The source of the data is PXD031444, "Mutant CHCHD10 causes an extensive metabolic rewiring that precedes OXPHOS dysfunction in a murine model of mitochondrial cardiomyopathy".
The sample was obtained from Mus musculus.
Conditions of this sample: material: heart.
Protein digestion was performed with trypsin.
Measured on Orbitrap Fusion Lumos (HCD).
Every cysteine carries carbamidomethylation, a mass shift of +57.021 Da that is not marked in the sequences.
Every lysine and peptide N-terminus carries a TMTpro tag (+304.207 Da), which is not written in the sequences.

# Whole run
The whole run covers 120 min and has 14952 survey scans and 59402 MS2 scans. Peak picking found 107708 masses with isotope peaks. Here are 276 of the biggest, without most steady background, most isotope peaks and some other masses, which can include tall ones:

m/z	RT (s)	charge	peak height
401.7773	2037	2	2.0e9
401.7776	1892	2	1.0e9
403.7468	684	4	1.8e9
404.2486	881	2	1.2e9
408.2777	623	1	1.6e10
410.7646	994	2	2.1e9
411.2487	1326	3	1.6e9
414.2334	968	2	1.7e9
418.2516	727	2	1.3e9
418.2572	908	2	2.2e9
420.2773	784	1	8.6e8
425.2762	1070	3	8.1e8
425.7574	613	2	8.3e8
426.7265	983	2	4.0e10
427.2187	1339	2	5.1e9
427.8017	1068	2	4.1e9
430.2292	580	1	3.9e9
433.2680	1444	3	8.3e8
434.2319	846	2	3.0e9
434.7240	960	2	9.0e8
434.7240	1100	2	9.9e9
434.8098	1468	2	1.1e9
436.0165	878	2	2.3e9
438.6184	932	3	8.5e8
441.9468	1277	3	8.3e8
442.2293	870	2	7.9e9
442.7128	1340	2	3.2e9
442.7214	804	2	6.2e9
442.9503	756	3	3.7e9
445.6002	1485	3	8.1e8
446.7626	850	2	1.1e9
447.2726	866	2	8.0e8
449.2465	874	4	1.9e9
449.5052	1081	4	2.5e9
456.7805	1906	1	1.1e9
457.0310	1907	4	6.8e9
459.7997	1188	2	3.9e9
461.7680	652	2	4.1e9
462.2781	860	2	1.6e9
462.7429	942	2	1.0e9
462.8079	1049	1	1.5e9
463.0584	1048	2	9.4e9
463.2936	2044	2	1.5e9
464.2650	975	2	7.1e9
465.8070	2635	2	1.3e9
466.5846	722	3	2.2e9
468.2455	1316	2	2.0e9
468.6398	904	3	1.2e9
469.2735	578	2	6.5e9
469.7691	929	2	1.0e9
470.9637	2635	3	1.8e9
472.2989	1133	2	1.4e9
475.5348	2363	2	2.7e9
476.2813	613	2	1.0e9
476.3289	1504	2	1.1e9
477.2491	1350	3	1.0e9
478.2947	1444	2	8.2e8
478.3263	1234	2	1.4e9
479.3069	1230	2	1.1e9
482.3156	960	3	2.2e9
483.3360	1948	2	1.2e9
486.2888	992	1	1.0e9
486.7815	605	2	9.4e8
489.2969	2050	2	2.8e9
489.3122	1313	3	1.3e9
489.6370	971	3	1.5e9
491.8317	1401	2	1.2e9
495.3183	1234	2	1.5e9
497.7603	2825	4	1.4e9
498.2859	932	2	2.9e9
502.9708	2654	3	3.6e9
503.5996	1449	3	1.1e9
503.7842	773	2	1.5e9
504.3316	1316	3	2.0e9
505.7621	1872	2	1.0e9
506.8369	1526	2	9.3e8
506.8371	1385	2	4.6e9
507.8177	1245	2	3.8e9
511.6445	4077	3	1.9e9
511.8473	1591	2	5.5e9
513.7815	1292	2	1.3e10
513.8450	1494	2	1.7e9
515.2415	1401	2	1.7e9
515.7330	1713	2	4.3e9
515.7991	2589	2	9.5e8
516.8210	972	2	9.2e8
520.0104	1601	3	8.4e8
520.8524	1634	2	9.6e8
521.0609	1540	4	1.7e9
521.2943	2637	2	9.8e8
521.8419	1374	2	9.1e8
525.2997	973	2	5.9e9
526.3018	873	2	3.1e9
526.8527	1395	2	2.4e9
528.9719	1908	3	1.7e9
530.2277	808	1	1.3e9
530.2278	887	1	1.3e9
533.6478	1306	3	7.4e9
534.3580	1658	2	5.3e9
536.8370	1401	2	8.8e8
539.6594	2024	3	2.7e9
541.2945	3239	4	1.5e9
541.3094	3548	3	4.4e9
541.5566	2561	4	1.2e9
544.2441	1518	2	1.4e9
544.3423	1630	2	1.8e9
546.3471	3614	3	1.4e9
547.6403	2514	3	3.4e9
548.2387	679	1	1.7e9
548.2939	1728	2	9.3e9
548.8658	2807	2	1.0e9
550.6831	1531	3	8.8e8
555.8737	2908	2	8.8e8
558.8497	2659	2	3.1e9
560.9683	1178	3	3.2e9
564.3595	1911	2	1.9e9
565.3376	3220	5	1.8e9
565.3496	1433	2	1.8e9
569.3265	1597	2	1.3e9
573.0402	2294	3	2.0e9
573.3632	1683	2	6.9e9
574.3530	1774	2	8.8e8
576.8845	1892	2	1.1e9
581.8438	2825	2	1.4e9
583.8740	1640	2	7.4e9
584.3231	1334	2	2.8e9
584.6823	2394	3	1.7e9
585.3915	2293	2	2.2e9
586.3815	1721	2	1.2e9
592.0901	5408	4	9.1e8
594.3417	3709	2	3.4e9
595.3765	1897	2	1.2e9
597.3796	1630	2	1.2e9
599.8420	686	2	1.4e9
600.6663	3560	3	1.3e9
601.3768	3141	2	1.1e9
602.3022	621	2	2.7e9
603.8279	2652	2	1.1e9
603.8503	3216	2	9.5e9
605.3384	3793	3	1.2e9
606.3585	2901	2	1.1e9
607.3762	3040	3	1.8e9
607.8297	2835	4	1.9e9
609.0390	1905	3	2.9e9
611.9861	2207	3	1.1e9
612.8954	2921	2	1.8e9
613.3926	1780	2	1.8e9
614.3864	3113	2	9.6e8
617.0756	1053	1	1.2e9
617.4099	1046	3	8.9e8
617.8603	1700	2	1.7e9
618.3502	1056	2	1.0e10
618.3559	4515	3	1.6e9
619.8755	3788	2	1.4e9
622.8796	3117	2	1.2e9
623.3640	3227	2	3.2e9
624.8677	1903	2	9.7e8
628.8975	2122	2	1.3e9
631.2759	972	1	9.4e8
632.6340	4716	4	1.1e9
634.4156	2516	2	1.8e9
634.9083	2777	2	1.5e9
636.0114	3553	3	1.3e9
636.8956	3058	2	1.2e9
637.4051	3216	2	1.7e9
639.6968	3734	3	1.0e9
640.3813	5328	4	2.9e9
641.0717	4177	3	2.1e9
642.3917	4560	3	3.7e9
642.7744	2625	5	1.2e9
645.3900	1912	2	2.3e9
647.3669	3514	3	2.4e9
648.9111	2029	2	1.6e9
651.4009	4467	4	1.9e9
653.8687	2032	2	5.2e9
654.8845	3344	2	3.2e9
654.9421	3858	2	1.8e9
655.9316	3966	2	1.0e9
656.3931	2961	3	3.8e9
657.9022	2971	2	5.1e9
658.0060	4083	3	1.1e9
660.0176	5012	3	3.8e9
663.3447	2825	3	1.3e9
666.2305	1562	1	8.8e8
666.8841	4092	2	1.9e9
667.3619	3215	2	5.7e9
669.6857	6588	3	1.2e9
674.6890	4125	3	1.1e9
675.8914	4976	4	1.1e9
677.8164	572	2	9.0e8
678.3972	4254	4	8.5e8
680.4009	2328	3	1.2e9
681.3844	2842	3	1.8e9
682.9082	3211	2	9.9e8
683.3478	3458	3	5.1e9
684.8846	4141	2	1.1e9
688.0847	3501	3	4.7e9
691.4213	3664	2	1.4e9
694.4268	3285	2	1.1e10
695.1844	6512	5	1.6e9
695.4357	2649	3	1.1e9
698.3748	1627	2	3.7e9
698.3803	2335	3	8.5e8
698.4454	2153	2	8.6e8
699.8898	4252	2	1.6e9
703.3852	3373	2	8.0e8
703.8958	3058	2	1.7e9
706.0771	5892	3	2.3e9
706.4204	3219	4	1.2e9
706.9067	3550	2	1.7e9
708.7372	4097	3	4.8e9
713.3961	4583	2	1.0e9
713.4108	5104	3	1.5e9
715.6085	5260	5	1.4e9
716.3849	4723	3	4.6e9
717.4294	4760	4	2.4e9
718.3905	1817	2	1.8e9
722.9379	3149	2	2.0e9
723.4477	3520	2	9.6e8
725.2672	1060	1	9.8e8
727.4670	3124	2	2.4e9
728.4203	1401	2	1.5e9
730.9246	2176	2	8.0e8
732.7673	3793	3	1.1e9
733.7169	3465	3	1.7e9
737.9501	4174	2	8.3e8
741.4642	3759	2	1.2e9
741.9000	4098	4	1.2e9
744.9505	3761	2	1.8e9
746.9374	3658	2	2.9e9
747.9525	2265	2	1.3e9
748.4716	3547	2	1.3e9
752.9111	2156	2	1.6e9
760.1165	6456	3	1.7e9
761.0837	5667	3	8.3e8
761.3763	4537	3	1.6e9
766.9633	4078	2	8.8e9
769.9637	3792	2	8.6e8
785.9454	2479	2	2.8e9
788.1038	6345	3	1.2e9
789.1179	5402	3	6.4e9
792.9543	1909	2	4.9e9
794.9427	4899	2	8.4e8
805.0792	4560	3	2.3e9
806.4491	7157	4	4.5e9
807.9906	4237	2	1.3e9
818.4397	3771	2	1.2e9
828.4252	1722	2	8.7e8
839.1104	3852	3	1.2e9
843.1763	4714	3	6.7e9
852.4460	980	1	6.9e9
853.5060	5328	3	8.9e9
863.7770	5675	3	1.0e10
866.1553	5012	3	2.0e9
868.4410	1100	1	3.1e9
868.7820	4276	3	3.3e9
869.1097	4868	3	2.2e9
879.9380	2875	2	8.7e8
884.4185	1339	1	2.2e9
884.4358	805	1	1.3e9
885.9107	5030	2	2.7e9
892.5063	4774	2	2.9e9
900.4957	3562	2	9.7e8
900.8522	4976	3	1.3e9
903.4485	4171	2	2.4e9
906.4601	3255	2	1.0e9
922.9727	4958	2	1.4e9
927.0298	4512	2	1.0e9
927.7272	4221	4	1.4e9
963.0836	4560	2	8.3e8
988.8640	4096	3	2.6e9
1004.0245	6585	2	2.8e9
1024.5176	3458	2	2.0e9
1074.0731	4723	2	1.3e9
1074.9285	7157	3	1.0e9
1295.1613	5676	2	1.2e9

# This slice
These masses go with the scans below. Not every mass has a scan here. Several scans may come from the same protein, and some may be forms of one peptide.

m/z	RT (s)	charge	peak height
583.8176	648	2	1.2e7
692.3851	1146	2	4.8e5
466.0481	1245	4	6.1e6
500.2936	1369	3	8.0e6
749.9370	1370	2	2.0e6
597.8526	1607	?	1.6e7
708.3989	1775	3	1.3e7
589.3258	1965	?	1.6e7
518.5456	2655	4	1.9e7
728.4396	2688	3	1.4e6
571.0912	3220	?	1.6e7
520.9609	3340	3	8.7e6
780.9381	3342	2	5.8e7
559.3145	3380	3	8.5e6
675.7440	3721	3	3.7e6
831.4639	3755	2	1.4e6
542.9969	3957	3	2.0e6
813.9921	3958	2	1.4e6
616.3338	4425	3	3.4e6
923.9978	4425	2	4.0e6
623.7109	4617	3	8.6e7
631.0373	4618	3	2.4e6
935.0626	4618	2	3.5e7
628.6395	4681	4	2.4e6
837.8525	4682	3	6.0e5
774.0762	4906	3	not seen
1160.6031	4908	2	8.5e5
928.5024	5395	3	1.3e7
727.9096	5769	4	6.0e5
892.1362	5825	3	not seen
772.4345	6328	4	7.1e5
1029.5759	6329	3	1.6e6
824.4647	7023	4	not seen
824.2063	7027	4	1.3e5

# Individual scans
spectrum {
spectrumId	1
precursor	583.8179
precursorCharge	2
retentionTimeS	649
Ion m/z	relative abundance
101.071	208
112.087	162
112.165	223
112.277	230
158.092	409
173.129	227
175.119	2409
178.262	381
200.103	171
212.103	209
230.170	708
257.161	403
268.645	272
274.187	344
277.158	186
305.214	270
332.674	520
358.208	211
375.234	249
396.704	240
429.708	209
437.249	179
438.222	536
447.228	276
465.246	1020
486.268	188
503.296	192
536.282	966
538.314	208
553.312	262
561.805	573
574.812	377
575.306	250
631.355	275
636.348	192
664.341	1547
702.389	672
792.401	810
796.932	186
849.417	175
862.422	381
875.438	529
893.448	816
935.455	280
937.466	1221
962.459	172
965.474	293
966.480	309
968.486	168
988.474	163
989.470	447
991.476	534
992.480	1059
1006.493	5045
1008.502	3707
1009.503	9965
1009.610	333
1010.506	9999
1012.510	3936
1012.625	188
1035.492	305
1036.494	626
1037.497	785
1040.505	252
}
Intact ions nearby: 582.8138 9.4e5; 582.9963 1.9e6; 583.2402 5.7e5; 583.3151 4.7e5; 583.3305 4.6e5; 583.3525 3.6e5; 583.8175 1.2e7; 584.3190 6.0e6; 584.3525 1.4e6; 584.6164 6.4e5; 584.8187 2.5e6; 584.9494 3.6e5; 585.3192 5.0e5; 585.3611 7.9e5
Best candidate: CAQQTVR, near certain, 99%
Source protein: Nucleolar protein 3 (Nol3, Q9D1X0)
Explained peaks: [(175.119, "y1 +R"), (274.187, "y2 +V"), (375.234, "y3 +T"), (503.296, "y4 +Q"), (631.355, "y5 +Q"), (702.389, "y6 +A"), (465.246, "b1 +C"), (536.282, "b2 +A"), (664.341, "b3 +Q"), (792.401, "b4 +Q"), (893.448, "b5 +T"), (158.092, "y1-NH3"), (257.161, "y2-NH3"), (358.208, "y3-NH3"), (486.268, "y4-NH3"), (875.438, "b5-H2O"), (437.249, "a1"), (636.348, "a3"), (574.812, "precursor-H2O²⁺"), (575.306, "precursor-NH3²⁺"), (101.071, "Imm-Q"), (112.087, "Imm-R-NH3"), (305.214, "tag ion")]

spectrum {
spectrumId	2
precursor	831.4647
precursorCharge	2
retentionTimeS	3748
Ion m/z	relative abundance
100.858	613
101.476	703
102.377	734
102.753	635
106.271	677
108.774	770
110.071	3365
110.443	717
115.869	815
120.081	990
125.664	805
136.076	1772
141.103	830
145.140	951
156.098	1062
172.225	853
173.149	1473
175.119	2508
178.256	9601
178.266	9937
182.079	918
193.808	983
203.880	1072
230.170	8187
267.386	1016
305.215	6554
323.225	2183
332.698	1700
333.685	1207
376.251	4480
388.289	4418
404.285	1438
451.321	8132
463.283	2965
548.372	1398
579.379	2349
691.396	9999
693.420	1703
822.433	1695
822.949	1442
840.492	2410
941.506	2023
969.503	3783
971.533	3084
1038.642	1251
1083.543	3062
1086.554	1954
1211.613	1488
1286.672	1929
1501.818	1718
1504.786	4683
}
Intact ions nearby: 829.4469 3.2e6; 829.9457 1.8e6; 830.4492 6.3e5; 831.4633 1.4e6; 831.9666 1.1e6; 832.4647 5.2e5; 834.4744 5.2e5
Best candidate: ASLDMFNQK, near certain, 99%
Source protein: Hydroxymethylglutaryl-CoA synthase, mitochondrial (Hmgcs2, P54869)
Explained peaks: [(451.321, "y1 +K"), (579.379, "y2 +Q"), (693.420, "y3 +N"), (840.492, "y4 +F"), (971.533, "y5 +M"), (1086.554, "y6 +D"), (1286.672, "y8 +SL"), (376.251, "b1 +A"), (463.283, "b2 +S"), (691.396, "b4 +LD"), (822.433, "b5 +M"), (969.503, "b6 +F"), (1083.543, "b7 +N"), (1211.613, "b8 +Q"), (548.372, "a3"), (941.506, "a6"), (822.949, "precursor-NH3²⁺"), (120.081, "Imm-F"), (305.215, "tag ion")]

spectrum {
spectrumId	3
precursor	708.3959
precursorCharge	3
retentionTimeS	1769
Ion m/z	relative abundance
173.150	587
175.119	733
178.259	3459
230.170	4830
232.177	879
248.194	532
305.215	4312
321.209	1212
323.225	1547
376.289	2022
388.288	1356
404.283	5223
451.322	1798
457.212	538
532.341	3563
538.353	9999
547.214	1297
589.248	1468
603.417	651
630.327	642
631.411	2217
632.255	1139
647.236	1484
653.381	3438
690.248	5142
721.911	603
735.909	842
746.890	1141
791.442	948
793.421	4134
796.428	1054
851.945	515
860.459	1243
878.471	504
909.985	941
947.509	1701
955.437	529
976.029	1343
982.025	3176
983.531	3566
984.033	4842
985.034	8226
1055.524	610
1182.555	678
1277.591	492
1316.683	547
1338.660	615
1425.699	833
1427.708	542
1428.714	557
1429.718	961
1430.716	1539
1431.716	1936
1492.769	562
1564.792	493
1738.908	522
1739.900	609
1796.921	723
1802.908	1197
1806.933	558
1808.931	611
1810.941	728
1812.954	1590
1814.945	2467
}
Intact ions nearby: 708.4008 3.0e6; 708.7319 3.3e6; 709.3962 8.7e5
Best candidate: VQVCSCKN(+0.98)SK, near certain, 99%
Source protein: Cadherin-13 (Cdh13, Q9WTR5)
Explained peaks: [(451.322, "y1 +K"), (538.353, "y2 +S"), (653.381, "y3 +N(+0.98)"), (1492.769, "y7"), (746.890, "y7²⁺"), (796.428, "y8²⁺ +V"), (860.459, "y9²⁺ +Q"), (404.283, "b1 +V"), (532.341, "b2 +Q"), (631.411, "b3 +V"), (791.442, "b4 +C"), (878.471, "b5 +S"), (735.909, "b7²⁺ +CK"), (793.421, "b8²⁺ +N(+0.98)"), (851.945, "y9-NH3²⁺"), (376.289, "a1"), (603.417, "a3"), (305.215, "tag ion")]

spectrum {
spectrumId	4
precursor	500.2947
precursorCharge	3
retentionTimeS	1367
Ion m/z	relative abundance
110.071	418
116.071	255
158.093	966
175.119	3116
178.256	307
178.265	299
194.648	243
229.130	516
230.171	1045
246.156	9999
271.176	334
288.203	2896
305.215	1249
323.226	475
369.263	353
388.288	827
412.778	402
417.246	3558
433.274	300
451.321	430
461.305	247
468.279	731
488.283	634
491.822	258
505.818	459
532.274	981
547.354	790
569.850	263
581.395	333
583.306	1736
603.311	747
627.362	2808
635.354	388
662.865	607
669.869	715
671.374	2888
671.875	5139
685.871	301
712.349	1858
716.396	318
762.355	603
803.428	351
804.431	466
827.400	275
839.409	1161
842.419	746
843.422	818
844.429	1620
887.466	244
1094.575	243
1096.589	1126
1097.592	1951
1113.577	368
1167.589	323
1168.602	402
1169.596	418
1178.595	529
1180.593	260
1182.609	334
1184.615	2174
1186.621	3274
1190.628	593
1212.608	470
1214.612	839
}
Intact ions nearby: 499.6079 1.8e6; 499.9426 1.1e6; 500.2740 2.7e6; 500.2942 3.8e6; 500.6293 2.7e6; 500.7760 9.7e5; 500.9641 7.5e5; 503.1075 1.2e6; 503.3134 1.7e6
Best candidate: KSWQDAR, near certain, 99%
Source protein: Macrophage mannose receptor 1 (Mrc1, Q61830)
Explained peaks: [(175.119, "y1 +R"), (246.156, "y2 +A"), (762.355, "y6"), (369.263, "b1²⁺ +K"), (412.778, "b2²⁺ +S"), (505.818, "b3²⁺ +W"), (569.850, "b4²⁺ +Q"), (627.362, "b5²⁺ +D"), (158.093, "y1-NH3"), (229.130, "y2-NH3"), (305.215, "tag ion")]

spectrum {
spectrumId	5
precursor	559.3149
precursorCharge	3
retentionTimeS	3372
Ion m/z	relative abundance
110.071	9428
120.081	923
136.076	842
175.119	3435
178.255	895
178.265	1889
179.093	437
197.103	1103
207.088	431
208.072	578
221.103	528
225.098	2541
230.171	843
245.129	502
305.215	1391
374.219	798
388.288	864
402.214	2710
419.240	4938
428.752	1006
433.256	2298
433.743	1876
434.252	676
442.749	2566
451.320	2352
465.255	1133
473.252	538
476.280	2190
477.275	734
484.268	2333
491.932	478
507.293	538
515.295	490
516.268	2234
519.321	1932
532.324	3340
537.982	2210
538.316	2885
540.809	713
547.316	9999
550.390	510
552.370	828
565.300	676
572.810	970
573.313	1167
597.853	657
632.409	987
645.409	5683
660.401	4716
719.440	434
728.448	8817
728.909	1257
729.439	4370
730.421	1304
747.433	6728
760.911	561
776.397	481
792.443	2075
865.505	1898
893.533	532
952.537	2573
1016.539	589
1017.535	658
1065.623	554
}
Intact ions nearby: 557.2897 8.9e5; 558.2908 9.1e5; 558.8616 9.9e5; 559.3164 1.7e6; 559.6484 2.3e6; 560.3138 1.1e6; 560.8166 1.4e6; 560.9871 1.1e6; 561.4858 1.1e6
Best candidate: GGGAISHM(+15.99)LLPFR, near certain, 99%
Source protein: Epimerase family protein SDR39U1 (Sdr39u1, Q5M8N4)
Explained peaks: [(175.119, "y1 +R"), (419.240, "y3 +PF"), (532.324, "y4 +L"), (645.409, "y5 +L"), (792.443, "y6 +M(+15.99)"), (465.255, "y7²⁺ +H"), (1016.539, "y8 +S"), (476.280, "b3 +GGG"), (547.316, "b4 +A"), (660.401, "b5 +I"), (747.433, "b6 +S"), (442.749, "b7²⁺ +H"), (516.268, "b8²⁺ +M(+15.99)"), (572.810, "b9²⁺ +L"), (402.214, "y3-NH3"), (515.295, "y4-NH3"), (728.448, "y6-CH4SO"), (865.505, "y7-CH4SO"), (433.256, "y7-CH4SO²⁺"), (952.537, "y8-CH4SO"), (1065.623, "y9-CH4SO"), (433.743, "b7-H2O²⁺"), (519.321, "a4"), (632.409, "a5"), (719.440, "a6"), (537.982, "precursor-CH4SO³⁺"), (197.103, "int SH-CO"), (207.088, "int SH-H2O"), (225.098, "int SH"), (245.129, "int PF"), (110.071, "Imm-H"), (120.081, "Imm-F"), (305.215, "tag ion"), (538.316, "precursor-CH4SO³⁺ iso1"), (573.313, "b9²⁺ iso1"), (1017.535, "y8 iso1")]

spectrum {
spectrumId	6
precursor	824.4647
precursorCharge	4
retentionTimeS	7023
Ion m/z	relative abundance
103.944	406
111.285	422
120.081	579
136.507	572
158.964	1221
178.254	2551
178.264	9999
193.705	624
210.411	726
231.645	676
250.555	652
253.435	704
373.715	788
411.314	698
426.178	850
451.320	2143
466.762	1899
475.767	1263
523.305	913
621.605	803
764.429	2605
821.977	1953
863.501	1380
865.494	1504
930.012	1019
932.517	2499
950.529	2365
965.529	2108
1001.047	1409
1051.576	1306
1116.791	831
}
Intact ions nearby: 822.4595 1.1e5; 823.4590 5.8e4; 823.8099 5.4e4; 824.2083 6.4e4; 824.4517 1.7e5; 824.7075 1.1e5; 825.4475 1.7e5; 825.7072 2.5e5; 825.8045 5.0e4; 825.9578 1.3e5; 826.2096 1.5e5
Best candidate: MGASLVSIETAAESSFLSYRVEPLK as its M+1 isotope, very likely, 90%
Source protein: Macrophage mannose receptor 1 (Mrc1, Q61830)
Explained peaks: [(451.320, "y1 +K"), (821.977, "y11²⁺"), (865.494, "y12²⁺ +S"), (930.012, "y13²⁺ +E"), (965.529, "y14²⁺ +A"), (1001.047, "y15²⁺ +A"), (1051.576, "y16²⁺ +T"), (764.429, "b5"), (863.501, "b6 +V"), (950.529, "b7 +S"), (932.517, "b7-H2O"), (120.081, "Imm-F")]

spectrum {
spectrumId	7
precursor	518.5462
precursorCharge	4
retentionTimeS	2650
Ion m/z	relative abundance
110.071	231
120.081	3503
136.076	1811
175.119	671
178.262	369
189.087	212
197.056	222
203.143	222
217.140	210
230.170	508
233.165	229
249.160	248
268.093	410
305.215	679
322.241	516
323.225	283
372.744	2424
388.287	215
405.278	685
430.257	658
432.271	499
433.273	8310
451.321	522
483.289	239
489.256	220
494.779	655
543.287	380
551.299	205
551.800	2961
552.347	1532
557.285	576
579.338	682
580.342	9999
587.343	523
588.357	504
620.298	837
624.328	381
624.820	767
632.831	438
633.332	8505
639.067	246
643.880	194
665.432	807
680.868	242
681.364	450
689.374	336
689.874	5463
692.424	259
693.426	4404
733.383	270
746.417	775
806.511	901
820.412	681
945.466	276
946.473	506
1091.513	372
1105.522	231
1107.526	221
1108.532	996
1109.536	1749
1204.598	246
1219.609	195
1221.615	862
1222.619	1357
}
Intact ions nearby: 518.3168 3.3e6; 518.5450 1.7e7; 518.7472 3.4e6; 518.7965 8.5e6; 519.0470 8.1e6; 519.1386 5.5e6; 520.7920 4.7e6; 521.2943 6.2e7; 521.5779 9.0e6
Best candidate: QFLIYNEDHKR, near certain, 99%
Source protein: Macrophage mannose receptor 1 (Mrc1, Q61830)
Explained peaks: [(175.119, "y1 +R"), (203.143, "y2³⁺ +K"), (372.744, "y3²⁺ +H"), (430.257, "y4²⁺ +D"), (494.779, "y5²⁺ +E"), (551.800, "y6²⁺ +N"), (633.332, "y7²⁺ +Y"), (689.874, "y8²⁺ +I"), (746.417, "y9²⁺ +L"), (433.273, "b1 +Q"), (580.342, "b2 +F"), (693.426, "b3 +L"), (806.511, "b4 +I"), (543.287, "y6-NH3²⁺"), (624.328, "y7-H2O²⁺"), (624.820, "y7-NH3²⁺"), (680.868, "y8-H2O²⁺"), (681.364, "y8-NH3²⁺"), (405.278, "a1"), (552.347, "a2"), (665.432, "a3"), (110.071, "Imm-H"), (120.081, "Imm-F"), (136.076, "Imm-Y"), (305.215, "tag ion")]

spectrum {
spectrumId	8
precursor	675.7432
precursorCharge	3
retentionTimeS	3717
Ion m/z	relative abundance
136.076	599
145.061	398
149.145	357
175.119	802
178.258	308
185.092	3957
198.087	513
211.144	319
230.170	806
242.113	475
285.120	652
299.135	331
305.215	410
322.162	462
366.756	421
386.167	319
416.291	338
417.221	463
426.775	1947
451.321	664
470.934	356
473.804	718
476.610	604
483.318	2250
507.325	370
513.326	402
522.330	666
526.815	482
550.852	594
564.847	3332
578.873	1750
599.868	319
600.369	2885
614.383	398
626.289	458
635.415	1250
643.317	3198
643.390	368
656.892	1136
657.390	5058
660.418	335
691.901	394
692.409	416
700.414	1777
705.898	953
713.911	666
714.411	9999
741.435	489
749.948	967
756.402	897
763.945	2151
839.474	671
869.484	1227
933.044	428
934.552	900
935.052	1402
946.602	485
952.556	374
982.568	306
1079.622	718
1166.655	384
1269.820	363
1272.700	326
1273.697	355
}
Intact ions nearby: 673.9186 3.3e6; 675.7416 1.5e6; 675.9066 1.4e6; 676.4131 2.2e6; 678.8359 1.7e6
Best candidate: RSIVVSPILIPENQR, near certain, 99%
Source protein: Cadherin-13 (Cdh13, Q9WTR5)
Explained peaks: [(175.119, "y1 +R"), (417.221, "y3 +NQ"), (643.317, "y5 +PE"), (322.162, "y5²⁺"), (756.402, "y6 +I"), (869.484, "y7 +L"), (982.568, "y8 +I"), (1079.622, "y9 +P"), (1166.655, "y10 +S"), (946.602, "b6"), (473.804, "b6²⁺"), (522.330, "b7²⁺ +P"), (578.873, "b8²⁺ +I"), (1269.820, "b9 +L"), (635.415, "b9²⁺"), (626.289, "y5-NH3"), (513.326, "b7-H2O²⁺"), (305.215, "tag ion")]

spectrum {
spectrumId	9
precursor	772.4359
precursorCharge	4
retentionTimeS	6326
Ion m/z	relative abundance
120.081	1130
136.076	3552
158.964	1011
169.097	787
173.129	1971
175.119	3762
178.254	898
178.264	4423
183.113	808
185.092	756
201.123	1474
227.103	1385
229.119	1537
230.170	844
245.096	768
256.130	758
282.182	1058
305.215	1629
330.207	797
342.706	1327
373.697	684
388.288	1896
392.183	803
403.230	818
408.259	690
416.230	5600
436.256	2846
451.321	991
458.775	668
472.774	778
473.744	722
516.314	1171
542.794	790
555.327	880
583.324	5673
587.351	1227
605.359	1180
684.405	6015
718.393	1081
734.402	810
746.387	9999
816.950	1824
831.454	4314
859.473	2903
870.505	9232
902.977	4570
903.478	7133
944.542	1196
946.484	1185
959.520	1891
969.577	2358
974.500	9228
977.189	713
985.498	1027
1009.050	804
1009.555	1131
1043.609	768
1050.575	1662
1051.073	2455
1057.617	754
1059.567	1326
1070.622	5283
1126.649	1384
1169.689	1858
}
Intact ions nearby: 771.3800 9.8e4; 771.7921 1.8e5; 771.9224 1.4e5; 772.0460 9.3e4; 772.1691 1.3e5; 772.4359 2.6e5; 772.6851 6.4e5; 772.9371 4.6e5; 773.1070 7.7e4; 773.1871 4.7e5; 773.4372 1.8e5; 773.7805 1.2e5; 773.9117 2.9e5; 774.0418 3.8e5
Best candidate: MFYIDPEKGDIVTVVSPALLDR, near certain, 99%
Source protein: Cadherin-13 (Cdh13, Q9WTR5)
Explained peaks: [(175.119, "y1 +R"), (403.230, "y3 +LD"), (516.314, "y4 +L"), (587.351, "y5 +A"), (684.405, "y6 +P"), (342.706, "y6²⁺"), (870.505, "y8 +VS"), (969.577, "y9 +V"), (1070.622, "y10 +T"), (1169.689, "y11 +V"), (436.256, "b1 +M"), (583.324, "b2 +F"), (746.387, "b3 +Y"), (859.473, "b4 +I"), (974.500, "b5 +D"), (816.950, "b8²⁺ +PEK"), (902.977, "b10²⁺ +GD"), (959.520, "b11²⁺ +I"), (1009.050, "b12²⁺ +V"), (1059.567, "b13²⁺ +T"), (1050.575, "b13-H2O²⁺"), (1051.073, "b13-NH3²⁺"), (408.259, "a1"), (555.327, "a2"), (718.393, "a3"), (169.097, "int PA"), (173.129, "int VT-CO"), (183.113, "int VT-H2O"), (185.092, "int SP"), (201.123, "int VT"), (227.103, "int PE"), (229.119, "int ID"), (256.130, "int SPA"), (282.182, "int PAL"), (392.183, "int YID"), (605.359, "int KGD"), (734.402, "int EKGD"), (831.454, "int PEKGD"), (944.542, "int PEKGDI"), (120.081, "Imm-F"), (136.076, "Imm-Y"), (305.215, "tag ion"), (903.478, "b10²⁺ iso1"), (1009.555, "b12²⁺ iso1")]

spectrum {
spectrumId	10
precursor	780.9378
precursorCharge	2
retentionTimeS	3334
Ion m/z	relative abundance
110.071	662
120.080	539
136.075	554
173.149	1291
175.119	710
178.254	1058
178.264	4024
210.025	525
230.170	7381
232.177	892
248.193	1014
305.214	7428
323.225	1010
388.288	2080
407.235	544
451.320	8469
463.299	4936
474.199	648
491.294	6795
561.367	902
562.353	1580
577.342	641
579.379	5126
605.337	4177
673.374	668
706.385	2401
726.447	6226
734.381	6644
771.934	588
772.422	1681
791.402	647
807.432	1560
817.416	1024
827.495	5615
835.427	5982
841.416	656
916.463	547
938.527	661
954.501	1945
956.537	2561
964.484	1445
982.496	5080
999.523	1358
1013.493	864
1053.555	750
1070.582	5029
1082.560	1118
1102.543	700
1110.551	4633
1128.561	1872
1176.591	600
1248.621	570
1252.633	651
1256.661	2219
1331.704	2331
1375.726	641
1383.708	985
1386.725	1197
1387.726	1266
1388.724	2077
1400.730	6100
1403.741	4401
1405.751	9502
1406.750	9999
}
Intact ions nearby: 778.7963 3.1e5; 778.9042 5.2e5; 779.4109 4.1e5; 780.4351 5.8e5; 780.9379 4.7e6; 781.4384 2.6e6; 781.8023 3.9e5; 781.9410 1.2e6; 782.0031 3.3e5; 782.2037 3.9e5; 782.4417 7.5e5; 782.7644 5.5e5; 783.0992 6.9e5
Best candidate: WNETFQK, near certain, 99%
Source protein: Epimerase family protein SDR39U1 (Sdr39u1, Q5M8N4)
Explained peaks: [(451.320, "y1 +K"), (579.379, "y2 +Q"), (726.447, "y3 +F"), (827.495, "y4 +T"), (956.537, "y5 +E"), (1070.582, "y6 +N"), (491.294, "b1 +W"), (605.337, "b2 +N"), (734.381, "b3 +E"), (835.427, "b4 +T"), (982.496, "b5 +F"), (1110.551, "b6 +Q"), (561.367, "y2-H2O"), (562.353, "y2-NH3"), (938.527, "y5-H2O"), (1053.555, "y6-NH3"), (817.416, "b4-H2O"), (964.484, "b5-H2O"), (463.299, "a1"), (577.342, "a2"), (706.385, "a3"), (807.432, "a4"), (954.501, "a5"), (1082.560, "a6"), (771.934, "precursor-H2O²⁺"), (772.422, "precursor-NH3²⁺"), (120.080, "Imm-F"), (305.214, "tag ion")]

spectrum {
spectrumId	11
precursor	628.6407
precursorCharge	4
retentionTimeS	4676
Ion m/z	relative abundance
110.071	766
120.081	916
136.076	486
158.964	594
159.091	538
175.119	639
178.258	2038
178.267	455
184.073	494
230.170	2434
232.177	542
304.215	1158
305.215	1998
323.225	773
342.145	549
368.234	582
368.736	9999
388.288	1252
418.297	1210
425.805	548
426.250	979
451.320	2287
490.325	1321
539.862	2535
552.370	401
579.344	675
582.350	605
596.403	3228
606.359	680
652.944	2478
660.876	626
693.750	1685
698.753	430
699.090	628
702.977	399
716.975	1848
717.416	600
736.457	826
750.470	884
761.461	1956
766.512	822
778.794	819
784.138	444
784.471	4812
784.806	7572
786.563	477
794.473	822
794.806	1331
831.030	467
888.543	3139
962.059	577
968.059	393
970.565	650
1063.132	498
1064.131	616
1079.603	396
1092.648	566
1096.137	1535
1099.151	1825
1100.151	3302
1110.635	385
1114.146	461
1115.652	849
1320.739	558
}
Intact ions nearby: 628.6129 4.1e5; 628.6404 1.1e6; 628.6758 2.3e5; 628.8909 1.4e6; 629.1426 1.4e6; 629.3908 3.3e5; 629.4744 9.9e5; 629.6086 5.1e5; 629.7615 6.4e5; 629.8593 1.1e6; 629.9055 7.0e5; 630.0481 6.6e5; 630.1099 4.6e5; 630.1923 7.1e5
Best candidate: LKEVLLQVEDERK, near certain, 99%
Source protein: Myosin-11 (Myh11, O08638)
Explained peaks: [(451.320, "y1 +K"), (304.215, "y2²⁺ +R"), (368.736, "y3²⁺ +E"), (426.250, "y4²⁺ +D"), (1079.603, "y6 +VE"), (1320.739, "y8 +LQ"), (660.876, "y8²⁺"), (717.416, "y9²⁺ +L"), (698.753, "y12³⁺ +KEV"), (418.297, "b1 +L"), (425.805, "b2²⁺ +K"), (490.325, "b3²⁺ +E"), (539.862, "b4²⁺ +V"), (596.403, "b5²⁺ +L"), (652.944, "b6²⁺ +L"), (716.975, "b7²⁺ +Q"), (766.512, "b8²⁺ +V"), (831.030, "b9²⁺ +E"), (888.543, "b10²⁺ +D"), (305.215, "tag ion"), (699.090, "y12³⁺ iso1")]

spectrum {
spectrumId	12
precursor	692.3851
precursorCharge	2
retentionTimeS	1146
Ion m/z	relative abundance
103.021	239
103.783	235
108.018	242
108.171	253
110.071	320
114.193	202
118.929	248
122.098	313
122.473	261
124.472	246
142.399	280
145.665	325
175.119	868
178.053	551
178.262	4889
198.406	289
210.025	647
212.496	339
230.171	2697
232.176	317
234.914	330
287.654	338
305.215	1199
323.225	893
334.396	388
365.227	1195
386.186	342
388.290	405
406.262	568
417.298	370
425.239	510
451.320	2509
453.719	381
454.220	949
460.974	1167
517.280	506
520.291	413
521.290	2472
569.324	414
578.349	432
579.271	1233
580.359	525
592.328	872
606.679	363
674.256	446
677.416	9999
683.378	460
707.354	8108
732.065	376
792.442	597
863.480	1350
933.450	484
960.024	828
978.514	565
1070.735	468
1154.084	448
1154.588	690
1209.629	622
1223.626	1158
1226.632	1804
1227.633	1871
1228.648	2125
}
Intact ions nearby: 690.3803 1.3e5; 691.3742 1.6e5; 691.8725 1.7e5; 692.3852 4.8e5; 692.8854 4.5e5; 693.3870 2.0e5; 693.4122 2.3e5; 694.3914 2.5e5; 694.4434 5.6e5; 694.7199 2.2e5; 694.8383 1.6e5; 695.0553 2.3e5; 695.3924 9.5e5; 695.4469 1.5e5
Best candidate: TDADPEK, near certain, 99%
Source protein: Translation initiation factor IF-2, mitochondrial (Mtif2, Q91YJ5)
Explained peaks: [(451.320, "y1 +K"), (580.359, "y2 +E"), (677.416, "y3 +P"), (792.442, "y4 +D"), (863.480, "y5 +A"), (978.514, "y6 +D"), (406.262, "b1 +T"), (521.290, "b2 +D"), (592.328, "b3 +A"), (707.354, "b4 +D"), (933.450, "b6 +PE"), (683.378, "precursor-H2O²⁺"), (305.215, "tag ion")]

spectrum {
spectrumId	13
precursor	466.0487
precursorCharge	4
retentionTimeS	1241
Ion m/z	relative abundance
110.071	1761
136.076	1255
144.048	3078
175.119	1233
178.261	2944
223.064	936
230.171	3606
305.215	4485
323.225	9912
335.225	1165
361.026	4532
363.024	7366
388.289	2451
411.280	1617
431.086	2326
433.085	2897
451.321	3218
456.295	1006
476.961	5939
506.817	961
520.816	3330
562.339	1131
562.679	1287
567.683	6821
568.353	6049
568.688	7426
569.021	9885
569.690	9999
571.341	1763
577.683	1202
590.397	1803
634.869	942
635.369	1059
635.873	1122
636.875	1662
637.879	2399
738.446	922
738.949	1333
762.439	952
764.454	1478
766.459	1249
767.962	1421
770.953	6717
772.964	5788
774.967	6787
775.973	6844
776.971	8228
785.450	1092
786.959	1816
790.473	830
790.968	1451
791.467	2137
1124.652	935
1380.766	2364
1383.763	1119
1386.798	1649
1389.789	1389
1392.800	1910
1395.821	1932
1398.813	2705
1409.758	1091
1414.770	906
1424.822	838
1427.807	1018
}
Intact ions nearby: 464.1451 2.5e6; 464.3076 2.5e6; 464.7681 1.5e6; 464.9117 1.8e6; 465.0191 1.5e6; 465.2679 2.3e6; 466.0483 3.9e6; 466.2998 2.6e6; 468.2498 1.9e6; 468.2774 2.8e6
Best candidate: KSSETLRK, very likely, 90%
Source protein: 2',3'-cyclic-nucleotide 3'-phosphodiesterase (Cnp, P16330)
Explained peaks: [(451.321, "y1 +K"), (411.280, "y4²⁺ +TLR"), (1124.652, "y7 +SSE"), (456.295, "b3²⁺ +KSS"), (520.816, "b4²⁺ +E"), (571.341, "b5²⁺ +T"), (590.397, "y2-NH3"), (562.339, "b5-H2O²⁺"), (305.215, "tag ion")]

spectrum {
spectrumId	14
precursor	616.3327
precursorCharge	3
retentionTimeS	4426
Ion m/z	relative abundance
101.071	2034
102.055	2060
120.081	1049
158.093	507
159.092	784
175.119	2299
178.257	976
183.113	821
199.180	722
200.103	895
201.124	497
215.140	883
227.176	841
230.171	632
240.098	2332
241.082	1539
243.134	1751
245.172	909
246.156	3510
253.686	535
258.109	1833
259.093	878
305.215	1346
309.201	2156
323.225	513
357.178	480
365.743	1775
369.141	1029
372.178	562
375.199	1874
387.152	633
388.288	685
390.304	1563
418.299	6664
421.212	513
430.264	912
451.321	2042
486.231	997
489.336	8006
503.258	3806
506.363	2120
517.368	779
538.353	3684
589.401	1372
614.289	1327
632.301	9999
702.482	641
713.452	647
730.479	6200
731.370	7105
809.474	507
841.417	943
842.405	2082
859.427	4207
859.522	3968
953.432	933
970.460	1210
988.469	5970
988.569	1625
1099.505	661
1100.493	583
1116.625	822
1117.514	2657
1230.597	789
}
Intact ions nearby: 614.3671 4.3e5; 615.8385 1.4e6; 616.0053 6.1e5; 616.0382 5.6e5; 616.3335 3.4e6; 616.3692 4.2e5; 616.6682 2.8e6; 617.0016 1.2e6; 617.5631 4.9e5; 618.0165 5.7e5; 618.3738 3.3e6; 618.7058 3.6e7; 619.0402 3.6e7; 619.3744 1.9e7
Best candidate: IAQLEEQVEQEAR, near certain, 99%
Source protein: Myosin-11 (Myh11, O08638)
Explained peaks: [(175.119, "y1 +R"), (246.156, "y2 +A"), (375.199, "y3 +E"), (503.258, "y4 +Q"), (632.301, "y5 +E"), (731.370, "y6 +V"), (859.427, "y7 +Q"), (988.469, "y8 +E"), (1117.514, "y9 +E"), (1230.597, "y10 +L"), (418.299, "b1 +I"), (489.336, "b2 +A"), (730.479, "b4 +QL"), (859.522, "b5 +E"), (988.569, "b6 +E"), (1116.625, "b7 +Q"), (158.093, "y1-NH3"), (486.231, "y4-NH3"), (614.289, "y5-H2O"), (841.417, "y7-H2O"), (842.405, "y7-NH3"), (421.212, "y7-H2O²⁺"), (970.460, "y8-H2O"), (1099.505, "y9-H2O"), (1100.493, "y9-NH3"), (713.452, "b4-NH3"), (390.304, "a1"), (589.401, "a3"), (702.482, "a4"), (200.103, "int AQ"), (215.140, "int LE-CO"), (240.098, "int EQ-H2O"), (241.082, "int EE-H2O"), (243.134, "int LE"), (258.109, "int EQ"), (259.093, "int EE"), (357.178, "int EQV"), (369.141, "int EEQ-H2O"), (372.178, "int LEE"), (387.152, "int EEQ"), (101.071, "Imm-Q"), (102.055, "Imm-E"), (305.215, "tag ion")]

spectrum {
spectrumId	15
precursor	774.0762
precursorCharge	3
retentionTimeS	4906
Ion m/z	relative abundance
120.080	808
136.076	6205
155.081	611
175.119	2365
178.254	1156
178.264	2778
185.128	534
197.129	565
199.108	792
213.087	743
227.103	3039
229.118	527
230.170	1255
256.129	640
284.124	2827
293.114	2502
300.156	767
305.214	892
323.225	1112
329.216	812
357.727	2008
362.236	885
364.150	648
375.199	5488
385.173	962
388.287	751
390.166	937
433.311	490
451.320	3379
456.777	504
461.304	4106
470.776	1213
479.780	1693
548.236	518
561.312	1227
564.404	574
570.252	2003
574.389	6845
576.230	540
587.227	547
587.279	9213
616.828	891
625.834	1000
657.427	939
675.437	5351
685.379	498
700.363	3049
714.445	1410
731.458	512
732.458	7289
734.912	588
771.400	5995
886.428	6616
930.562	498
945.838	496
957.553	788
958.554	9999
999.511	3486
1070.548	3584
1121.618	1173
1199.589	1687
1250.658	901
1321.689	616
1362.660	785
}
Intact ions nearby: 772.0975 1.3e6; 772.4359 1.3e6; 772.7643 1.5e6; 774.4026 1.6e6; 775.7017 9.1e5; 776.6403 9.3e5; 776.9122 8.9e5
Best candidate: GVLTGPEYEALDALPDAER, near certain, 99%
Source protein: Nucleolar protein 3 (Nol3, Q9D1X0)
Explained peaks: [(175.119, "y1 +R"), (375.199, "y3 +AE"), (587.279, "y5 +PD"), (700.363, "y6 +L"), (771.400, "y7 +A"), (886.428, "y8 +D"), (999.511, "y9 +L"), (1070.548, "y10 +A"), (1199.589, "y11 +E"), (1362.660, "y12 +Y"), (362.236, "b1 +G"), (461.304, "b2 +V"), (574.389, "b3 +L"), (675.437, "b4 +T"), (732.458, "b5 +G"), (958.554, "b7 +PE"), (1121.618, "b8 +Y"), (1250.658, "b9 +E"), (1321.689, "b10 +A"), (570.252, "y5-NH3"), (657.427, "b4-H2O"), (714.445, "b5-H2O"), (433.311, "a2"), (930.562, "a7"), (155.081, "int GP"), (185.128, "int AL"), (199.108, "int PE-CO"), (213.087, "int PD"), (227.103, "int PE"), (229.118, "int LD"), (256.129, "int TGP"), (284.124, "int GPE"), (293.114, "int EY"), (300.156, "int ALD"), (364.150, "int YEA"), (385.173, "int TGPE"), (390.166, "int PEY"), (136.076, "Imm-Y"), (305.214, "tag ion")]

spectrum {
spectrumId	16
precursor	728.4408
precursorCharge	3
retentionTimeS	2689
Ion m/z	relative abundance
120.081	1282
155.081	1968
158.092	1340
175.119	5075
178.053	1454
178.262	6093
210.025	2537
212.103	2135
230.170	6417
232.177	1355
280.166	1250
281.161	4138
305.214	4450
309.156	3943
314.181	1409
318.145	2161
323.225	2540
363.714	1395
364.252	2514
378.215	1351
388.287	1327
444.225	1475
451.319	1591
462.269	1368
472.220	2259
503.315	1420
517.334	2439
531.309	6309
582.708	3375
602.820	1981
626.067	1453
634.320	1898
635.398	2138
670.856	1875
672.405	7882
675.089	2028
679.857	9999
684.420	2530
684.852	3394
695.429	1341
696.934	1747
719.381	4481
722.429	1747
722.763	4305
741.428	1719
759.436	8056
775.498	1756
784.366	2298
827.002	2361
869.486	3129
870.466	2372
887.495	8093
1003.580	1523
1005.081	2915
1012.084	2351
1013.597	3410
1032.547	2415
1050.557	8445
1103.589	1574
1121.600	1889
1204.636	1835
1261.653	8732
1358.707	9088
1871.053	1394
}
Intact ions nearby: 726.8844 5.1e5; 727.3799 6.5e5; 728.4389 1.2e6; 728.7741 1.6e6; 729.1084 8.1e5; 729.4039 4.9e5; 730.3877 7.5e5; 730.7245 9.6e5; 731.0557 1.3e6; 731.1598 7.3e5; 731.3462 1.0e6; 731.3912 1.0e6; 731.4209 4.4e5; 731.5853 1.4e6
Best candidate: no confident match

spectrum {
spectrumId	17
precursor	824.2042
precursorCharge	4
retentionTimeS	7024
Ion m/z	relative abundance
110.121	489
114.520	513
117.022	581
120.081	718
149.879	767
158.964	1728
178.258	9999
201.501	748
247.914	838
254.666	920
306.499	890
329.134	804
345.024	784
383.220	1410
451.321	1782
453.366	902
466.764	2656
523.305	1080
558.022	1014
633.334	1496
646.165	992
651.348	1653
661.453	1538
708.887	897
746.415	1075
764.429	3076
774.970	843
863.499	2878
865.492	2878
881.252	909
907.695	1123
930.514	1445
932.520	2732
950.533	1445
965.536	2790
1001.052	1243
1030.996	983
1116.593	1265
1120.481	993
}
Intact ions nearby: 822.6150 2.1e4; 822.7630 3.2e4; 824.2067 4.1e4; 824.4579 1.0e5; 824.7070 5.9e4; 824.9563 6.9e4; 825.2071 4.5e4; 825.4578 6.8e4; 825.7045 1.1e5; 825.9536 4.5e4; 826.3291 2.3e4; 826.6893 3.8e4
Best candidate: MGASLVSIETAAESSFLSYRVEPLK, very likely, 90%
Source protein: Macrophage mannose receptor 1 (Mrc1, Q61830)
Explained peaks: [(451.321, "y1 +K"), (661.453, "y3 +PL"), (865.492, "y12²⁺"), (965.536, "y14²⁺ +AE"), (1001.052, "y15²⁺ +A"), (651.348, "b4"), (764.429, "b5 +L"), (863.499, "b6 +V"), (950.533, "b7 +S"), (633.334, "b4-H2O"), (746.415, "b5-H2O"), (932.520, "b7-H2O"), (120.081, "Imm-F")]

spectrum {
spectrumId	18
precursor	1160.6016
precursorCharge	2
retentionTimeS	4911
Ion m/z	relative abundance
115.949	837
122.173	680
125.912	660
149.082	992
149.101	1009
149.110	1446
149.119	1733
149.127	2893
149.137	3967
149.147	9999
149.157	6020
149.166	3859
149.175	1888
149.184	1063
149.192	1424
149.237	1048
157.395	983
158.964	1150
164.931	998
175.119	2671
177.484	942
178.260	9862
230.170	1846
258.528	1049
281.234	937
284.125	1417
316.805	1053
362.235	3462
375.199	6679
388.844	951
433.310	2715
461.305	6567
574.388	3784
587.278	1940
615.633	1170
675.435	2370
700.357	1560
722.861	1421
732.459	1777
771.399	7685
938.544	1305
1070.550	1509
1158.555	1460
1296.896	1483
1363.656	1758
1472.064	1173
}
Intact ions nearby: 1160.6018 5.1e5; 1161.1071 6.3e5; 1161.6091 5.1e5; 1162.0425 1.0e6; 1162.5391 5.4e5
The same neutral mass as scan 15, at another charge and at about the same time. Shared peaks include that scan's b4, b5, y1, y3, y5, y6, y7 and y10.
Best candidate: GVLTGPEYEALDALPDAER, near certain, 99%
Source protein: Nucleolar protein 3 (Nol3, Q9D1X0)
Explained peaks: [(175.119, "y1 +R"), (375.199, "y3 +AE"), (587.278, "y5 +PD"), (700.357, "y6 +L"), (771.399, "y7 +A"), (1070.550, "y10 +ALD"), (362.235, "b1 +G"), (461.305, "b2 +V"), (574.388, "b3 +L"), (675.435, "b4 +T"), (732.459, "b5 +G"), (433.310, "a2"), (284.125, "int GPE")]

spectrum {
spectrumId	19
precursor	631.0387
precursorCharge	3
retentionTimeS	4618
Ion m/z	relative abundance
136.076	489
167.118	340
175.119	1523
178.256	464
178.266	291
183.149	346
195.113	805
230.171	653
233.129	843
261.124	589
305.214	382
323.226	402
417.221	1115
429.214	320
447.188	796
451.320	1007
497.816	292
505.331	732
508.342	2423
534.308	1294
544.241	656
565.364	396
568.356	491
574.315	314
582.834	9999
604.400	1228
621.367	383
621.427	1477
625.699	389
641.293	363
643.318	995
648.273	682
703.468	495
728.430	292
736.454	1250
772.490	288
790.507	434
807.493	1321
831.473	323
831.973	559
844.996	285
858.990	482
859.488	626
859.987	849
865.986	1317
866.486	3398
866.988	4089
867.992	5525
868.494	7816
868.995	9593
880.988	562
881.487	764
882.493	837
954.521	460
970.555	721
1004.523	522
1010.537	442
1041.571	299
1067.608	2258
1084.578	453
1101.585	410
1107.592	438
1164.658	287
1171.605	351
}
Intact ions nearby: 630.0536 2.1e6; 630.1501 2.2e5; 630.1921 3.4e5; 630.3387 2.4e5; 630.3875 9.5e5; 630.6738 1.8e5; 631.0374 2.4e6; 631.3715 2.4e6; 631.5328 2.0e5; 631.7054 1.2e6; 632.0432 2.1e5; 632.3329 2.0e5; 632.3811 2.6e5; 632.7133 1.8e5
Best candidate: SIVVSPILIPENQR with a sodium ion in place of a proton (+21.982 Da) (unlocalised), toss-up, 40%
Source protein: Cadherin-13 (Cdh13, Q9WTR5), if the peptide is right
Explained peaks: [(175.119, "y1 +R"), (417.221, "y3 +NQ"), (505.331, "b2 +SI"), (604.400, "b3 +V"), (703.468, "b4 +V"), (790.507, "b5 +S"), (648.273, "y5-NH3"), (1084.578, "y9-NH3"), (1171.605, "y10-NH3"), (772.490, "b5-H2O"), (305.214, "tag ion")]

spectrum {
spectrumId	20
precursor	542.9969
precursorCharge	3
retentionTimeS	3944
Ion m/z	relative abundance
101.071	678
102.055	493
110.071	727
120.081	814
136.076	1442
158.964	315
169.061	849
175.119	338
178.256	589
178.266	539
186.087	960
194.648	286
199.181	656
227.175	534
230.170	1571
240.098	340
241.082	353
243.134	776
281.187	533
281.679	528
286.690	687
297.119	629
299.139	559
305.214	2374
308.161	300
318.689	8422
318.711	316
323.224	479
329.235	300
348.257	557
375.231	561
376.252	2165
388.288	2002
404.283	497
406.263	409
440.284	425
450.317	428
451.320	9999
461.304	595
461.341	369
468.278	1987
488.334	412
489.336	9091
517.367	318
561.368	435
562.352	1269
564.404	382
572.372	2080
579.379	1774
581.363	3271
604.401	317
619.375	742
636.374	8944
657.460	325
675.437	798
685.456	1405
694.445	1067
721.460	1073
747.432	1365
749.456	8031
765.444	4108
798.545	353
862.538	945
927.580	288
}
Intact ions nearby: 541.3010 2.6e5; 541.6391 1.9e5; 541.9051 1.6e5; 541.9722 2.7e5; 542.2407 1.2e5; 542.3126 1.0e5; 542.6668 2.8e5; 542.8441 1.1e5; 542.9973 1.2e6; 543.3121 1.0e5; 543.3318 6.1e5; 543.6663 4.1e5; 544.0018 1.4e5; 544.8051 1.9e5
Best candidate: AIM(+15.99)LLEGQK, near certain, 99%
Source protein: Epimerase family protein SDR39U1 (Sdr39u1, Q5M8N4)
Explained peaks: [(451.320, "y1 +K"), (579.379, "y2 +Q"), (765.444, "y4 +EG"), (376.252, "b1 +A"), (489.336, "b2 +I"), (636.374, "b3 +M(+15.99)"), (749.456, "b4 +L"), (862.538, "b5 +L"), (561.368, "y2-H2O"), (562.352, "y2-NH3"), (281.679, "y2-NH3²⁺"), (619.375, "y3-NH3"), (747.432, "y4-H2O"), (572.372, "b3-CH4SO"), (685.456, "b4-CH4SO"), (798.545, "b5-CH4SO"), (927.580, "b6-CH4SO"), (348.257, "a1"), (461.341, "a2"), (721.460, "a4"), (186.087, "int GQ"), (199.181, "int LL-CO"), (227.175, "int LL"), (243.134, "int LE"), (101.071, "Imm-Q"), (102.055, "Imm-E"), (305.214, "tag ion")]

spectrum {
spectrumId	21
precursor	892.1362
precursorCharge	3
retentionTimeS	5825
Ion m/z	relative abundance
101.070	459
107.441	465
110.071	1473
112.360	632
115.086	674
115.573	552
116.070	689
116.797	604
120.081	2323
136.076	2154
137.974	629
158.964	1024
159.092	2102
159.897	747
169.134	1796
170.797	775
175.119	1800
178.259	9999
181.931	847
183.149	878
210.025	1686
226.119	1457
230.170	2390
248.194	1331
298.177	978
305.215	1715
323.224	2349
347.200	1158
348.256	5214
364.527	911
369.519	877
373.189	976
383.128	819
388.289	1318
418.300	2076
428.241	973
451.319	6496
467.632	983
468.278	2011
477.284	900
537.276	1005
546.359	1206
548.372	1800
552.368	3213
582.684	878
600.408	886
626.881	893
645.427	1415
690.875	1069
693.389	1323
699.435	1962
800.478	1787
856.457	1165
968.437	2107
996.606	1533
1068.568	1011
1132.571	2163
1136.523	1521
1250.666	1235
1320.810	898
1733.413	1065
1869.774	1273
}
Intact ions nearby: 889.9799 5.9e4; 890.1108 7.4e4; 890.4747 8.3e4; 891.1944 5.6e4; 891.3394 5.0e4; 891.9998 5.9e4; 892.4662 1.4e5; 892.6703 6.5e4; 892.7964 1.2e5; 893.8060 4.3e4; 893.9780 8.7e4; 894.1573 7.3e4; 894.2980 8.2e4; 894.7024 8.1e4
Best candidate: IQM(+15.99)YFEWSDGTPVTFTK, very likely, 90%
Source protein: Macrophage mannose receptor 1 (Mrc1, Q61830)
Explained peaks: [(451.319, "y1 +K"), (552.368, "y2 +T"), (699.435, "y3 +F"), (800.478, "y4 +T"), (996.606, "y6 +PV"), (418.300, "b1 +I"), (546.359, "b2 +Q"), (693.389, "b3 +M(+15.99)"), (856.457, "b4 +Y"), (1132.571, "b6 +FE"), (1068.568, "b6-CH4SO"), (298.177, "int TPV"), (101.070, "Imm-Q"), (120.081, "Imm-F"), (136.076, "Imm-Y"), (159.092, "Imm-W"), (305.215, "tag ion")]

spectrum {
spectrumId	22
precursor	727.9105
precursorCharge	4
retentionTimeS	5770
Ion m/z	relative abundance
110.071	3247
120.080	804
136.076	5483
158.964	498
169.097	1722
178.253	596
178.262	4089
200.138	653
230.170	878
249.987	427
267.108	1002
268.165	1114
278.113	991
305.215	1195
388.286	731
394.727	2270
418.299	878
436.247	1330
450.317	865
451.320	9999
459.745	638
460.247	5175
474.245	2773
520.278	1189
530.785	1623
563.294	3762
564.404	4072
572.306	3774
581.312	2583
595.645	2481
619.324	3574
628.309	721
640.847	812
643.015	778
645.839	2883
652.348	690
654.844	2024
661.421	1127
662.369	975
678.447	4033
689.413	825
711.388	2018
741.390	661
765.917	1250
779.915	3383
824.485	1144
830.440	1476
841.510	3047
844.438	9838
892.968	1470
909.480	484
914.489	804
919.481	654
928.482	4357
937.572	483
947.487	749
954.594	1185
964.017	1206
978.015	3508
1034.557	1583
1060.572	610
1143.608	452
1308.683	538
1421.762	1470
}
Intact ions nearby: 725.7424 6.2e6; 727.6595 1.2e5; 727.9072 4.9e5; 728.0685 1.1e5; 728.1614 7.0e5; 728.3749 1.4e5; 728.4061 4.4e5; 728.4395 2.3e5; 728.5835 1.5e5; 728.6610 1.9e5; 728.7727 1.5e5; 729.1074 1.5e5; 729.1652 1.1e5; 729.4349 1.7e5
Best candidate: QARDERTFHIFYYLLAGAK as its M+1 isotope, toss-up, 50%
Source protein: Myosin-11 (Myh11, O08638), if the peptide is right
Explained peaks: [(451.320, "y1 +K"), (1060.572, "b6"), (530.785, "b6²⁺"), (581.312, "b7²⁺ +T"), (1308.683, "b8 +F"), (654.844, "b8²⁺"), (779.915, "b10²⁺ +HI"), (520.278, "b10³⁺"), (1143.608, "b7-H2O"), (572.306, "b7-H2O²⁺"), (645.839, "b8-H2O²⁺"), (844.438, "b11-H2O²⁺"), (110.071, "Imm-H"), (120.080, "Imm-F"), (136.076, "Imm-Y")]

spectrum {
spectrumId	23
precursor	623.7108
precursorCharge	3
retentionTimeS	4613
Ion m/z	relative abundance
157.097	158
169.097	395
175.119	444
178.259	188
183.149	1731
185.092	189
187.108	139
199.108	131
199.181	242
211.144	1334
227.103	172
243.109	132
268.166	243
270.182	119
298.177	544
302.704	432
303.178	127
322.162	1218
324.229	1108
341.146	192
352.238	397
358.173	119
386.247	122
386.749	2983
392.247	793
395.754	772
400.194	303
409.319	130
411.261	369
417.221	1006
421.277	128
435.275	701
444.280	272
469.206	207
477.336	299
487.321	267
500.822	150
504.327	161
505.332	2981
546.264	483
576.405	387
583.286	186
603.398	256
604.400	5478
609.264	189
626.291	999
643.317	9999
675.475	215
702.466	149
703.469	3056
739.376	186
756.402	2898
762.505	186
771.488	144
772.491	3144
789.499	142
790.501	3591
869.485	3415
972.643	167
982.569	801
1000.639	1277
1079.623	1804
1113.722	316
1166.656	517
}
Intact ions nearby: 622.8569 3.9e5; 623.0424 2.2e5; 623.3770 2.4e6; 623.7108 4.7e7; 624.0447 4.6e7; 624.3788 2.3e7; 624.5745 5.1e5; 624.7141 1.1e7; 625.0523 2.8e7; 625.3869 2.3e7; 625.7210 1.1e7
Compared with scan 8, this peptide measures about 156.10 Da lighter. Shared peaks include that scan's y3, y5, y5²⁺, y6, y7, y8, y9 and y10. Moved by the same mass: scan 8's b6 to 790.501 (b5 here), b9 to 1113.722 (b8 here).
Best candidate: SIVVSPILIPENQR, near certain, 99%
Source protein: Cadherin-13 (Cdh13, Q9WTR5)
Explained peaks: [(175.119, "y1 +R"), (303.178, "y2 +Q"), (417.221, "y3 +N"), (546.264, "y4 +E"), (643.317, "y5 +P"), (322.162, "y5²⁺"), (756.402, "y6 +I"), (869.485, "y7 +L"), (982.569, "y8 +I"), (1079.623, "y9 +P"), (1166.656, "y10 +S"), (392.247, "b1 +S"), (505.332, "b2 +I"), (604.400, "b3 +V"), (703.469, "b4 +V"), (790.501, "b5 +S"), (1000.639, "b7 +PI"), (1113.722, "b8 +L"), (400.194, "y3-NH3"), (626.291, "y5-NH3"), (739.376, "y6-NH3"), (487.321, "b2-H2O"), (772.491, "b5-H2O"), (477.336, "a2"), (576.405, "a3"), (675.475, "a4"), (762.505, "a5"), (972.643, "a7"), (157.097, "int SP-CO"), (169.097, "int VS-H2O"), (183.149, "int PI-CO"), (185.092, "int SP"), (187.108, "int VS"), (199.108, "int PE-CO"), (211.144, "int PI"), (227.103, "int PE"), (243.109, "int NQ"), (298.177, "int SPI"), (324.229, "int PIL"), (341.146, "int PEN"), (411.261, "int SPIL"), (469.206, "int PENQ")]

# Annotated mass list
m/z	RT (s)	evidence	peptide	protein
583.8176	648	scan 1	CAQQTVR	Nol3
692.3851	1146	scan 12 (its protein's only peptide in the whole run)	TDADPEK	Mtif2 (rests on one peptide)
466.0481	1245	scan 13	KSSETLRK	Cnp
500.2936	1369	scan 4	KSWQDAR	Mrc1
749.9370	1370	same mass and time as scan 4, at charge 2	KSWQDAR	Mrc1
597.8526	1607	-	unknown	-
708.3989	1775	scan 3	VQVCSCKN(+0.98)SK	Cdh13
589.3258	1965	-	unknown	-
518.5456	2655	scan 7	QFLIYNEDHKR	Mrc1
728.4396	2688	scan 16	unknown	-
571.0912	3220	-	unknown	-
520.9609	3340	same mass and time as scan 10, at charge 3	WNETFQK	Sdr39u1
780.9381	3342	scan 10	WNETFQK	Sdr39u1
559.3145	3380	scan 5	GGGAISHM(+15.99)LLPFR	Sdr39u1
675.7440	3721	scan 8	RSIVVSPILIPENQR	Cdh13
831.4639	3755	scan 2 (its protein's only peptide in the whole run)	ASLDMFNQK	Hmgcs2 (rests on one peptide)
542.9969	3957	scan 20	AIM(+15.99)LLEGQK	Sdr39u1
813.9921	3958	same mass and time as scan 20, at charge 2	AIM(+15.99)LLEGQK	Sdr39u1
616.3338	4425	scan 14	IAQLEEQVEQEAR	Myh11
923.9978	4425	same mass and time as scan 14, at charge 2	IAQLEEQVEQEAR	Myh11
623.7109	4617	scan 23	SIVVSPILIPENQR	Cdh13
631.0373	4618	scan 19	SIVVSPILIPENQR + a sodium ion in place of a proton (+21.982 Da) (site open) (only a guess)	Cdh13, if the peptide is right
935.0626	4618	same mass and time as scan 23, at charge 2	SIVVSPILIPENQR	Cdh13
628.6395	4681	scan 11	LKEVLLQVEDERK	Myh11
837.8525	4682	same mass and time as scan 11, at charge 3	LKEVLLQVEDERK	Myh11
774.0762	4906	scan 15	GVLTGPEYEALDALPDAER	Nol3
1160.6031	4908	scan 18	GVLTGPEYEALDALPDAER	Nol3
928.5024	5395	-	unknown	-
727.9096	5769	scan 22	QARDERTFHIFYYLLAGAK as its M+1 isotope (only a guess)	Myh11, if the peptide is right
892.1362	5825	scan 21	IQM(+15.99)YFEWSDGTPVTFTK	Mrc1
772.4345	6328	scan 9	MFYIDPEKGDIVTVVSPALLDR	Cdh13
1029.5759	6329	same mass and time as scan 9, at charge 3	MFYIDPEKGDIVTVVSPALLDR	Cdh13
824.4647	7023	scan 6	MGASLVSIETAAESSFLSYRVEPLK as its M+1 isotope	Mrc1
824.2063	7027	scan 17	MGASLVSIETAAESSFLSYRVEPLK	Mrc1

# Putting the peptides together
- Scans 1, 15 and 18: 2 peptides of Nucleolar protein 3 (Nol3, Q9D1X0). These scans cover residues 38-56 and 79-85 of its 220 residues.
- Scans 3, 8, 9 and 23: 4 peptides of Cadherin-13 (Cdh13, Q9WTR5). These scans cover residues 138-152, 298-319 and 677-686 of its 714 residues. Scan 19 may belong here too.
- Scans 4, 6, 7, 17 and 21: 4 peptides of Macrophage mannose receptor 1 (Mrc1, Q61830). These scans cover residues 24-34, 431-447, 967-973 and 1265-1289 of its 1456 residues.
- Scans 5, 10 and 20: 3 peptides of Epimerase family protein SDR39U1 (Sdr39u1, Q5M8N4). These scans cover residues 70-76, 164-176 and 258-266 of its 293 residues.
- Scans 11 and 14: 2 peptides of Myosin-11 (Myh11, O08638). These scans cover residues 1823-1835 and 1851-1863 of its 1972 residues. Scan 22 may belong here too.